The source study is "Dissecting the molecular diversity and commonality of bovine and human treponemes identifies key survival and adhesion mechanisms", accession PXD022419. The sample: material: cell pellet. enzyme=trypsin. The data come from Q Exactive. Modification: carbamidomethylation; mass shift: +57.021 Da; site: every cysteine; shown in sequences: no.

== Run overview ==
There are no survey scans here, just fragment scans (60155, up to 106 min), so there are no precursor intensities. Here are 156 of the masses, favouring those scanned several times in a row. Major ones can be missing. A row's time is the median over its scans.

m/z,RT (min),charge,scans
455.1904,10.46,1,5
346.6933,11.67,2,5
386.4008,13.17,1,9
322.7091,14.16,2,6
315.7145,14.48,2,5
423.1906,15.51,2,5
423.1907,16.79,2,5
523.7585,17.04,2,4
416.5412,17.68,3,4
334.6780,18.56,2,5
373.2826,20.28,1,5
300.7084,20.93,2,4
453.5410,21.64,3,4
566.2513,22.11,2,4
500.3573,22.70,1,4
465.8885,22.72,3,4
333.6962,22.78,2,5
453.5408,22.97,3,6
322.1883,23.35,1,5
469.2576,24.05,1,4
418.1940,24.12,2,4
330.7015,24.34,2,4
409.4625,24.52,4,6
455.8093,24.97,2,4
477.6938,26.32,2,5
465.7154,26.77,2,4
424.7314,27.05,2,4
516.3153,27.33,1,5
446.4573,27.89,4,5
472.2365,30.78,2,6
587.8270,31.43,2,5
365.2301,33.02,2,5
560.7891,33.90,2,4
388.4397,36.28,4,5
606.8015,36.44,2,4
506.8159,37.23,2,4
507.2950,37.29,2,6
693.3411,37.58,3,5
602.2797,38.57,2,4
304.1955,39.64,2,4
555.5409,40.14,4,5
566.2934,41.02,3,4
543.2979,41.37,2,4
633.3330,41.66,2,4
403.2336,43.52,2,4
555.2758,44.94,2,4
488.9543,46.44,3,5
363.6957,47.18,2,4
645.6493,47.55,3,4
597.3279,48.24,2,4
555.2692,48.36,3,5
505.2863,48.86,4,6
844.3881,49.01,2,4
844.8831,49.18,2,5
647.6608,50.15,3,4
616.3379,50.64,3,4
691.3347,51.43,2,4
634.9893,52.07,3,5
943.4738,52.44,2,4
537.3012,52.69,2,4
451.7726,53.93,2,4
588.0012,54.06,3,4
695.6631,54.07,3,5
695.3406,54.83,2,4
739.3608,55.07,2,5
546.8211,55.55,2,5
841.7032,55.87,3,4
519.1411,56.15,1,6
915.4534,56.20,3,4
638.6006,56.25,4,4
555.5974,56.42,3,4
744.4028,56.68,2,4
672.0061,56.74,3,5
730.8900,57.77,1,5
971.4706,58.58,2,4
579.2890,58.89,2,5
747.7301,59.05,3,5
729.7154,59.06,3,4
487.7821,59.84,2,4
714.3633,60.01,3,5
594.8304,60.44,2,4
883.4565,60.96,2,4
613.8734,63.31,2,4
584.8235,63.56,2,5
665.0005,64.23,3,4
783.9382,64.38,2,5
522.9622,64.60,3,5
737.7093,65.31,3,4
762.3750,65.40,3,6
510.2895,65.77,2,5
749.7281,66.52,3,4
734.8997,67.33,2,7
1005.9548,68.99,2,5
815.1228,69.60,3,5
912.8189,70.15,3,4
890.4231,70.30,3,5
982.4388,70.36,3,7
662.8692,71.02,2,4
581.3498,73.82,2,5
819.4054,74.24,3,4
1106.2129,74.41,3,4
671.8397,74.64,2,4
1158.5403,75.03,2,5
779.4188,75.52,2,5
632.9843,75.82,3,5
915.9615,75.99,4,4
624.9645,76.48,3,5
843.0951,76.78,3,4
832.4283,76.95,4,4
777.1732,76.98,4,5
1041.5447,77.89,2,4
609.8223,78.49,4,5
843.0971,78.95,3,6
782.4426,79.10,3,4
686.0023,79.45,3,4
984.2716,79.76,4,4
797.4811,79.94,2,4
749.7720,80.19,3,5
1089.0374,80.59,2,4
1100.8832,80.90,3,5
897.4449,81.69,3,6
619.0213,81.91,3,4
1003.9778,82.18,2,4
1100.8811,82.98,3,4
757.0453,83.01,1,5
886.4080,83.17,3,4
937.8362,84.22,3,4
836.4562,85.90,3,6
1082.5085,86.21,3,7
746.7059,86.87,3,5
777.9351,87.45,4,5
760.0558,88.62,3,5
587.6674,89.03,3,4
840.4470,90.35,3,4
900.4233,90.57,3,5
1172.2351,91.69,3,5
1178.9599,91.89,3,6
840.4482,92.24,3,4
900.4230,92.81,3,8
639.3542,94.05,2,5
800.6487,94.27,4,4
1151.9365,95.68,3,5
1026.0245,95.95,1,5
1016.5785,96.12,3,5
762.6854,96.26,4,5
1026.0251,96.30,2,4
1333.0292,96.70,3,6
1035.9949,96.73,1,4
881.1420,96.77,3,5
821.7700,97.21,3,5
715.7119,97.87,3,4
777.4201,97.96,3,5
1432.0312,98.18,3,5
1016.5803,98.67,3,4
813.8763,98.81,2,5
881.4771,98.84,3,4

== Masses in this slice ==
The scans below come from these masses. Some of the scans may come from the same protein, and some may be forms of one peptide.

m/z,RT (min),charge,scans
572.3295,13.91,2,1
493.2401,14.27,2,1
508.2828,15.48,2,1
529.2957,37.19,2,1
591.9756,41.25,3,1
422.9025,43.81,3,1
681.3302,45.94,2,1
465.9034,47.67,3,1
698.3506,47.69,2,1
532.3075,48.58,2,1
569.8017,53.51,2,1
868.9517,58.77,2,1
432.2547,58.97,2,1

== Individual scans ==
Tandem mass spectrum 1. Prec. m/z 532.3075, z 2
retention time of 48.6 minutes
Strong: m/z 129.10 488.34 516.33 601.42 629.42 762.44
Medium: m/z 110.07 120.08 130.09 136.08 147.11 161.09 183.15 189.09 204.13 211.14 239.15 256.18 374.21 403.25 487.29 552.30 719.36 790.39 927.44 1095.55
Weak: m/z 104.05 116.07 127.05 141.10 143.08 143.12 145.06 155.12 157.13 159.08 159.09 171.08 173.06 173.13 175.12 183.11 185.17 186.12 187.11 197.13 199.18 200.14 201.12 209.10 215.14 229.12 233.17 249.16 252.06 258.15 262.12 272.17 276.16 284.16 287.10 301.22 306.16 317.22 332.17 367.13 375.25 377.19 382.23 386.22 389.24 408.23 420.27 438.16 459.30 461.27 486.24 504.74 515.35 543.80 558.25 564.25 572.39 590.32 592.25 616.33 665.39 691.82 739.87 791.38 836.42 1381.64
Possible sequences:
1. TSLPIYLEK (99%)
Protein: MBL fold metallo-hydrolase (FUT82_07205, A0AAE6IT62, Treponema phagedenis)
Marked peaks:
147.11 y1
276.16 y2
389.24 y3
552.30 y4
665.39 y5
762.44 y6
189.09 b2
129.10 y1-H2O
130.09 y1-NH3
258.15 y2-H2O
171.08 b2-H2O
284.16 b3-H2O
161.09 a2
374.21 internal PIY
487.29 internal LPIY
136.08 Imm-Y
Likely interfering peptide: VRFIIIDGNPAHAEEGSLGK, 4+, precursor 531.54. Ions: y2 204.13, b2 256.18, y3 317.22, b3 403.25, y5 461.27, b4 516.33, y6 590.32, b5 629.42, y7 719.36, y8 790.39, y11 1095.55, y14 1381.64

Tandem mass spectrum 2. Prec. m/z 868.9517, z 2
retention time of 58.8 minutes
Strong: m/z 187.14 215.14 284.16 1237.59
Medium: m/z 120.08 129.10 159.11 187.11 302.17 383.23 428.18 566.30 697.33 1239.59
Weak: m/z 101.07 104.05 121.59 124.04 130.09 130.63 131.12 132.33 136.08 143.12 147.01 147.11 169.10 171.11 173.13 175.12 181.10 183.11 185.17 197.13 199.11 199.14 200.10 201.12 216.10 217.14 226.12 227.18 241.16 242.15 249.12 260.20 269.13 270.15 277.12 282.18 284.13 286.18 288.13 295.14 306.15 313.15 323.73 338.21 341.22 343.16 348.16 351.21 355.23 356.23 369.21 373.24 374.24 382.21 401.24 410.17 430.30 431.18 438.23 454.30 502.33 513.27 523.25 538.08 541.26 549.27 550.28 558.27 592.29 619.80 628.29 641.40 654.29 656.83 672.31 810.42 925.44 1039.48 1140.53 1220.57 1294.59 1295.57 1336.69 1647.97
Possible sequences:
1. TISVVPTNDLMQSGFK (99%)
Protein: Mechanosensitive ion channel family protein (FUT82_05795, A0AAE6ISR3, Treponema phagedenis)
Marked peaks:
147.11 y1
351.21 y3
438.23 y4
566.30 y5
697.33 y6
810.42 y7
925.44 y8
1039.48 y9
1140.53 y10
1237.59 y11
215.14 b2
302.17 b3
401.24 b4
129.10 y1-H2O
130.09 y1-NH3
549.27 y5-NH3
1220.57 y11-NH3
197.13 b2-H2O
284.16 b3-H2O
383.23 b4-H2O
187.14 a2
373.24 a4
159.11 internal SV-CO
169.10 internal SV-H2O
171.11 internal PT-CO
173.13 internal IS-CO
181.10 internal PT-H2O
183.11 internal IS-H2O
187.11 internal SV
199.11 internal PT
199.14 internal VV
201.12 internal IS
216.10 internal TN
295.14 internal PTN-H2O
313.15 internal PTN
343.16 internal NDL
428.18 internal PTND
541.26 internal PTNDL
672.31 internal PTNDLM
101.07 Imm-Q
104.05 Imm-M
120.08 Imm-F

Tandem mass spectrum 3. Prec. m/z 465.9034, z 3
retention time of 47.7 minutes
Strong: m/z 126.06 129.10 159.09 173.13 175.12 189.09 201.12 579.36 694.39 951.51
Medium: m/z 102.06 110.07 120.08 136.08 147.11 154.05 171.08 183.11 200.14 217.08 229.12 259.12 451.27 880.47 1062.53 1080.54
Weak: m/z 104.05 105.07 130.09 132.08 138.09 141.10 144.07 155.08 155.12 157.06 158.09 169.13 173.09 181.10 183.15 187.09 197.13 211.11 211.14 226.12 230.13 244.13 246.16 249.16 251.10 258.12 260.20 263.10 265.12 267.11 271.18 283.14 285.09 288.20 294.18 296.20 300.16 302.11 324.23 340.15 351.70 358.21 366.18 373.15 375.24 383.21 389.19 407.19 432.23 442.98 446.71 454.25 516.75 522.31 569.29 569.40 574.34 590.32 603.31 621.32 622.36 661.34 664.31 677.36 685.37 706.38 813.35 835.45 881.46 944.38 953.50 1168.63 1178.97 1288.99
Possible sequences:
1. SEVEAWDKYIR (99%)
Protein: FTR1 family iron permease (FUT82_07540, A0A0B7H0Z9, Treponema phagedenis)
Marked peaks:
175.12 y1
288.20 y2
451.27 y3
579.36 y4
694.39 y5
880.47 y6
951.51 y7
1080.54 y8
217.08 b2
158.09 y1-NH3
271.18 y2-NH3
677.36 y5-NH3
432.23 y6-NH3^2
1062.53 y8-H2O
189.09 a2
201.12 internal EV-CO
211.11 internal EV-H2O
229.12 internal EV
258.12 internal AW
300.16 internal VEA
302.11 internal WD
373.15 internal AWD
102.06 Imm-E
136.08 Imm-Y
159.09 Imm-W
Likely interfering peptide: SGVYFSLR, 2+, precursor 464.75. Ions: b3 244.13, y3 375.24, b4 407.19, y4 522.31, y5 685.37

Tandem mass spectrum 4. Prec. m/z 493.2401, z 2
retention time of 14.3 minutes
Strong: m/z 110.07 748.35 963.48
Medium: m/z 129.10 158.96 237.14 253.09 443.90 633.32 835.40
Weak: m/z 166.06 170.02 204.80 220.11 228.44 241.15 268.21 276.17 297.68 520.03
Possible sequences: unknown

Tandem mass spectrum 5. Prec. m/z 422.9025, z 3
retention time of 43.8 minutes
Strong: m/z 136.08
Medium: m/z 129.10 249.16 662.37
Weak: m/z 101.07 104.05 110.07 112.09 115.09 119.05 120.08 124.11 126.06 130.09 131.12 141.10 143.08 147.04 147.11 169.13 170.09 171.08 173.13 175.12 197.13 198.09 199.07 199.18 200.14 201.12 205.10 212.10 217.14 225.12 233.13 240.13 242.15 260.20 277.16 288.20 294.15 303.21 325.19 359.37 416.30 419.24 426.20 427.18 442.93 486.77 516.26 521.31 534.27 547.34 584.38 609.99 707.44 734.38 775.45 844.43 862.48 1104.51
Possible sequences:
1. YLQSLDMLRK (99%)
Protein: Mechanosensitive ion channel family protein (FUT82_05795, A0AAE6ISR3, Treponema phagedenis)
Marked peaks:
147.11 y1
303.21 y2
416.30 y3
547.34 y4
662.37 y5
775.45 y6
862.48 y7
277.16 b2
129.10 y1-H2O
130.09 y1-NH3
200.14 y3-NH3^2
486.77 y8-H2O^2
249.16 a2
173.13 internal SL-CO
201.12 internal SL
242.15 internal LQ
516.26 internal DMLR
101.07 Imm-Q
104.05 Imm-M
112.09 Imm-R-NH3
136.08 Imm-Y

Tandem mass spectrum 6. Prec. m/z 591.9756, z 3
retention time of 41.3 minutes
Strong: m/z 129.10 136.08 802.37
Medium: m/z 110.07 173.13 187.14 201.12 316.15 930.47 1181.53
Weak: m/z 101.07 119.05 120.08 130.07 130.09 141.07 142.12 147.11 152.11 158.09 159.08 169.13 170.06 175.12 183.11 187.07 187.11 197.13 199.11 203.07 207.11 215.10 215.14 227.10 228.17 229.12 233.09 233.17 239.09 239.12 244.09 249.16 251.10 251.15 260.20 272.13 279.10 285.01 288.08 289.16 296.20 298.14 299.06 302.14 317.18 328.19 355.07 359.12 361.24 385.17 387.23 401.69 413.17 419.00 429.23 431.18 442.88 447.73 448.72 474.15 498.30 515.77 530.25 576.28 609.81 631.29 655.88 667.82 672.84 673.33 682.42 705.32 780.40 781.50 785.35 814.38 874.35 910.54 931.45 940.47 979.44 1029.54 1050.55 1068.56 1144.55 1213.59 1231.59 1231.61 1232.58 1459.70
Possible sequences:
1. YDADGDVKEVALHTIK (95%)
Protein: Mechanosensitive ion channel family protein (FUT82_05795, A0AAE6ISR3, Treponema phagedenis)
Marked peaks:
147.11 y1
260.20 y2
361.24 y3
498.30 y4
781.50 y7
910.54 y8
279.10 b2
129.10 y1-H2O
130.09 y1-NH3
251.10 a2
110.07 Imm-H
136.08 Imm-Y
Likely interfering peptide: ITVDISDVKPESAENR, 3+, precursor 591.64. Ions: y1 175.12, b2 215.14, y2 289.16, b4 429.23, y5 576.28, y6 705.32, y7 802.37, y8 930.47, y9 1029.54, y11 1231.59, y13 1459.70

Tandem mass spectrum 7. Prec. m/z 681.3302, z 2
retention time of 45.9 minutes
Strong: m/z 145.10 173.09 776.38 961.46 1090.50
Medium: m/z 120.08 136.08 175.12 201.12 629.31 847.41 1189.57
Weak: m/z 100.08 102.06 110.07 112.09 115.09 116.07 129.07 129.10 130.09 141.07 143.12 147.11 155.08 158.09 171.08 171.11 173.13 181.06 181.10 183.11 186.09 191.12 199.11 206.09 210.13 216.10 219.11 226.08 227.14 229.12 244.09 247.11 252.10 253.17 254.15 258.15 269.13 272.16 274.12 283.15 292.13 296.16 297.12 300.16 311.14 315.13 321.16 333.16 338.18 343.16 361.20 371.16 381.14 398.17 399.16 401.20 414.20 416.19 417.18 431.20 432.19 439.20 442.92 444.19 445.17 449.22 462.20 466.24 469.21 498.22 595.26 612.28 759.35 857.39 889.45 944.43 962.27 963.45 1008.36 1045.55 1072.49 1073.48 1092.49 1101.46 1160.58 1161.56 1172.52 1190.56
Possible sequences:
1. TAVENAFYQYR (99%)
Protein: FTR1 family iron permease (FUT82_07540, A0A0B7H0Z9, Treponema phagedenis)
Marked peaks:
175.12 y1
338.18 y2
466.24 y3
629.31 y4
776.38 y5
847.41 y6
961.46 y7
1090.50 y8
1189.57 y9
173.09 b2
272.16 b3
401.20 b4
158.09 y1-NH3
321.16 y2-NH3
449.22 y3-NH3
612.28 y4-NH3
759.35 y5-NH3
944.43 y7-NH3
1072.49 y8-H2O
1073.48 y8-NH3
155.08 b2-H2O
254.15 b3-H2O
498.22 b5-NH3
145.10 a2
143.12 internal AV-CO
171.11 internal AV
186.09 internal NA
191.12 internal AF-CO
201.12 internal VE-CO
216.10 internal EN-CO
219.11 internal AF
226.08 internal EN-H2O
229.12 internal VE
244.09 internal EN
283.15 internal FY-CO
292.13 internal YQ
297.12 internal ENA-H2O
300.16 internal AVE
311.14 internal FY
315.13 internal ENA
333.16 internal NAF
343.16 internal VEN
414.20 internal AVEN
439.20 internal FYQ
462.20 internal ENAF
102.06 Imm-E
112.09 Imm-R-NH3
120.08 Imm-F
136.08 Imm-Y

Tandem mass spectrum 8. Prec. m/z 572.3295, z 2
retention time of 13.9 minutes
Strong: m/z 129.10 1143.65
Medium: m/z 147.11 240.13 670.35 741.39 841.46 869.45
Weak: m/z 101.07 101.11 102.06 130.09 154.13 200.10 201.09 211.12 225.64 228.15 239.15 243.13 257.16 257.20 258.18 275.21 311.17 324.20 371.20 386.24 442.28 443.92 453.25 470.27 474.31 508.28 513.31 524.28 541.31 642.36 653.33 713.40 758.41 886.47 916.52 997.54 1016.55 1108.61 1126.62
Possible sequences:
1. ARLEAEAQKK (99%)
Protein: FTR1 family iron permease (FUT82_07540, A0A0B7H0Z9, Treponema phagedenis)
Marked peaks:
147.11 y1
275.21 y2
474.31 y4
916.52 y8
228.15 b2
470.27 b4
541.31 b5
670.35 b6
741.39 b7
371.20 b7^2
869.45 b8
997.54 b9
129.10 y1-H2O
130.09 y1-NH3
257.20 y2-H2O
258.18 y2-NH3
386.24 y3-NH3
211.12 b2-NH3
324.20 b3-NH3
453.25 b4-NH3
524.28 b5-NH3
653.33 b6-NH3
442.28 a4
513.31 a5
642.36 a6
713.40 a7
841.46 a8
1143.65 prec
200.10 internal AQ
201.09 internal EA
243.13 internal LE
257.16 internal QK
101.07 Imm-Q
101.11 Imm-K
102.06 Imm-E

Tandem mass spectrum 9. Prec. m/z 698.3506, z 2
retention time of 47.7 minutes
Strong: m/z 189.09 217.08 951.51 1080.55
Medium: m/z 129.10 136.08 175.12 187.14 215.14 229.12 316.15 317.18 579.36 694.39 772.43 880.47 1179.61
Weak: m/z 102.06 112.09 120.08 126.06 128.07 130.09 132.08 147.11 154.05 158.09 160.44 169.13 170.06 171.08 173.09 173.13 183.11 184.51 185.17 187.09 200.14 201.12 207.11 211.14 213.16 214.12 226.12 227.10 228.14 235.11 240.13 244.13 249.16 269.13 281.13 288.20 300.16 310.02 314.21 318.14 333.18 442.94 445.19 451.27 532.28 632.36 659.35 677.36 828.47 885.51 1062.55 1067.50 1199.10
Same neutral mass as scan 3, at another charge and at about the same time. The peaks in common include scan 3's y1, y2, y3, y4, y5, y6, y7 and y8.
Possible sequences:
1. SEVEAWDKYIR (99%)
Protein: FTR1 family iron permease (FUT82_07540, A0A0B7H0Z9, Treponema phagedenis)
Marked peaks:
175.12 y1
288.20 y2
451.27 y3
579.36 y4
694.39 y5
880.47 y6
951.51 y7
1080.55 y8
1179.61 y9
217.08 b2
316.15 b3
445.19 b4
158.09 y1-NH3
677.36 y5-NH3
1062.55 y8-H2O
189.09 a2
201.12 internal EV-CO
229.12 internal EV
244.13 internal DK
300.16 internal VEA
102.06 Imm-E
112.09 Imm-R-NH3
136.08 Imm-Y

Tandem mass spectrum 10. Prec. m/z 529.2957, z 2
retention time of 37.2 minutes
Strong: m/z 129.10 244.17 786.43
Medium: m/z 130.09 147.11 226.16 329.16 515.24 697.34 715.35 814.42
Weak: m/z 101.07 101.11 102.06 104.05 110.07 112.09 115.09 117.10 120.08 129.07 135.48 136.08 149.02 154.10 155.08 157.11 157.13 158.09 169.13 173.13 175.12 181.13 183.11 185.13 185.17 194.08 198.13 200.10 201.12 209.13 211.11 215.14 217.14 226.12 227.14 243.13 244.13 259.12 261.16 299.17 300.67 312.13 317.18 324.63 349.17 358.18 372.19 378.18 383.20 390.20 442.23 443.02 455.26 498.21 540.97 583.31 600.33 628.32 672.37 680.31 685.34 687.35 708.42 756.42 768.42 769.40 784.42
Possible sequences:
1. RGDWISVPK (99%)
Protein: Mechanosensitive ion channel family protein (FUT82_05795, A0AAE6ISR3, Treponema phagedenis)
Marked peaks:
147.11 y1
244.17 y2
329.16 b3
515.24 b4
628.32 b5
715.35 b6
358.18 b6^2
814.42 b7
129.10 y1-H2O
130.09 y1-NH3
226.16 y2-H2O
227.14 y2-NH3
312.13 b3-NH3
498.21 b4-NH3
697.34 b6-H2O
349.17 b6-H2O^2
600.33 a5
786.43 a7
173.13 internal IS-CO
183.11 internal IS-H2O
201.12 internal IS
101.11 Imm-K
112.09 Imm-R-NH3

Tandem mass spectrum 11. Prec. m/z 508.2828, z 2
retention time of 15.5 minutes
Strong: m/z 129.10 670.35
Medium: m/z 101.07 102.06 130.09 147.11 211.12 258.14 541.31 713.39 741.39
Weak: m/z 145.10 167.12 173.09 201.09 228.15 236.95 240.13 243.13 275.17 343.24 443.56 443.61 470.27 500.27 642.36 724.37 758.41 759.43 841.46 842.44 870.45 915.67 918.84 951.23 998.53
Against scan 8, the neutral mass is about 128.09 Da lighter. Shared peaks include that scan's b2, b4, b5, b6, b7 and y1.
Possible sequences:
1. ARLEAEAQK (99%)
Protein: FTR1 family iron permease (FUT82_07540, A0A0B7H0Z9, Treponema phagedenis)
Marked peaks:
147.11 y1
275.17 y2
228.15 b2
470.27 b4
541.31 b5
670.35 b6
741.39 b7
129.10 y1-H2O
130.09 y1-NH3
258.14 y2-NH3
211.12 b2-NH3
724.37 b7-NH3
642.36 a6
713.39 a7
173.09 internal EA-CO
201.09 internal EA
243.13 internal LE
101.07 Imm-Q
102.06 Imm-E

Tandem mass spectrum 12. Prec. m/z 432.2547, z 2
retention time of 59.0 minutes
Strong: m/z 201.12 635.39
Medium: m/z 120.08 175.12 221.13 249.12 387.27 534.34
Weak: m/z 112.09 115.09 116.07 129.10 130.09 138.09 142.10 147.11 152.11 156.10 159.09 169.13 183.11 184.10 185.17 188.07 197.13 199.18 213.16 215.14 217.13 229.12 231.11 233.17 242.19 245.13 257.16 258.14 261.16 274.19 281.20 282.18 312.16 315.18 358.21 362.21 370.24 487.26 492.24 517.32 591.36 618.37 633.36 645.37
Possible sequences:
1. DLTFLVR (99%)
Protein: Mechanosensitive ion channel family protein (FUT82_05795, A0AAE6ISR3, Treponema phagedenis)
Marked peaks:
175.12 y1
274.19 y2
387.27 y3
534.34 y4
635.39 y5
229.12 b2
257.16 y2-NH3
370.24 y3-NH3
517.32 y4-NH3
312.16 b3-H2O
201.12 a2
185.17 internal LV-CO
197.13 internal LT-H2O
213.16 internal LV
215.14 internal LT
221.13 internal TF-CO
231.11 internal TF-H2O
233.17 internal FL-CO
249.12 internal TF
261.16 internal FL
362.21 internal LTF
112.09 Imm-R-NH3
120.08 Imm-F

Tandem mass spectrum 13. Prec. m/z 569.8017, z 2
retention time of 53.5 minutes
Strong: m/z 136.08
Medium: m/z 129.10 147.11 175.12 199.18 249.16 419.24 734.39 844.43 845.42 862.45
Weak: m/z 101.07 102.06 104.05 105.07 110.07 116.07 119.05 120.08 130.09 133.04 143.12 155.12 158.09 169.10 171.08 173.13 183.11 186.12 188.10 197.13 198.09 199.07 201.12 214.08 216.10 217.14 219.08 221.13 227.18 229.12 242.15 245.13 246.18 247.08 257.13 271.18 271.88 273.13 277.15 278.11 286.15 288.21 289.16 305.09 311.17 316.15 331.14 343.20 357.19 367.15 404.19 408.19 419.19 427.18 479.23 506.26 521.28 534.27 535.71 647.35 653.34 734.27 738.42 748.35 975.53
Against scan 5, the neutral mass is about 128.10 Da lighter. The peaks in common include that scan's b2. Moved by the same mass: scan 5's y2 to 175.12 (y1 here), y3 to 288.21 (y2 here), y4 to 419.24 (y3 here), y5 to 534.27 (y4 here), y7 to 734.39 (y6 here).
Possible sequences:
1. YLQSLDMLR (99%)
Protein: Mechanosensitive ion channel family protein (FUT82_05795, A0AAE6ISR3, Treponema phagedenis)
Marked peaks:
175.12 y1
288.21 y2
419.24 y3
534.27 y4
734.39 y6
862.45 y7
975.53 y8
277.15 b2
158.09 y1-NH3
271.18 y2-NH3
844.43 y7-H2O
845.42 y7-NH3
249.16 a2
173.13 internal SL-CO
183.11 internal SL-H2O
188.10 internal QS-CO
198.09 internal QS-H2O
201.12 internal SL
216.10 internal QS
217.14 internal ML-CO
219.08 internal DM-CO
229.12 internal LD
242.15 internal LQ
245.13 internal ML
247.08 internal DM
316.15 internal SLD
101.07 Imm-Q
104.05 Imm-M
136.08 Imm-Y

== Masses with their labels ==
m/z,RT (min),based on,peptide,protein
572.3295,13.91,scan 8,ARLEAEAQKK,FTR1 family iron permease (A0A0B7H0Z9)
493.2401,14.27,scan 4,unassigned,-
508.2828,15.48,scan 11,ARLEAEAQK,FTR1 family iron permease (A0A0B7H0Z9)
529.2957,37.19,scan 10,RGDWISVPK,Mechanosensitive ion channel family protein (A0AAE6ISR3)
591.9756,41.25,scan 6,YDADGDVKEVALHTIK,Mechanosensitive ion channel family protein (A0AAE6ISR3)
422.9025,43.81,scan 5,YLQSLDMLRK,Mechanosensitive ion channel family protein (A0AAE6ISR3)
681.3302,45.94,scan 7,TAVENAFYQYR,FTR1 family iron permease (A0A0B7H0Z9)
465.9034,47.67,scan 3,SEVEAWDKYIR,FTR1 family iron permease (A0A0B7H0Z9)
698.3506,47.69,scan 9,SEVEAWDKYIR,FTR1 family iron permease (A0A0B7H0Z9)
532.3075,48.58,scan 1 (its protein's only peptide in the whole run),TSLPIYLEK,MBL fold metallo-hydrolase (A0AAE6IT62) (rests on one peptide)
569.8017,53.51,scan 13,YLQSLDMLR,Mechanosensitive ion channel family protein (A0AAE6ISR3)
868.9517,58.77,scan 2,TISVVPTNDLMQSGFK,Mechanosensitive ion channel family protein (A0AAE6ISR3)
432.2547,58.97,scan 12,DLTFLVR,Mechanosensitive ion channel family protein (A0AAE6ISR3)

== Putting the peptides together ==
- Scans 2, 5, 6, 10, 12 and 13: 6 peptides of Mechanosensitive ion channel family protein (FUT82_05795, A0AAE6ISR3, Treponema phagedenis). These scans cover residues 200-224, 231-246 and 328-344 of its 408 residues.
- Scans 3, 7, 8, 9 and 11: 4 peptides of FTR1 family iron permease (FUT82_07540, A0A0B7H0Z9, Treponema phagedenis). These scans cover residues 98-108, 251-261 and 419-428 of its 428 residues.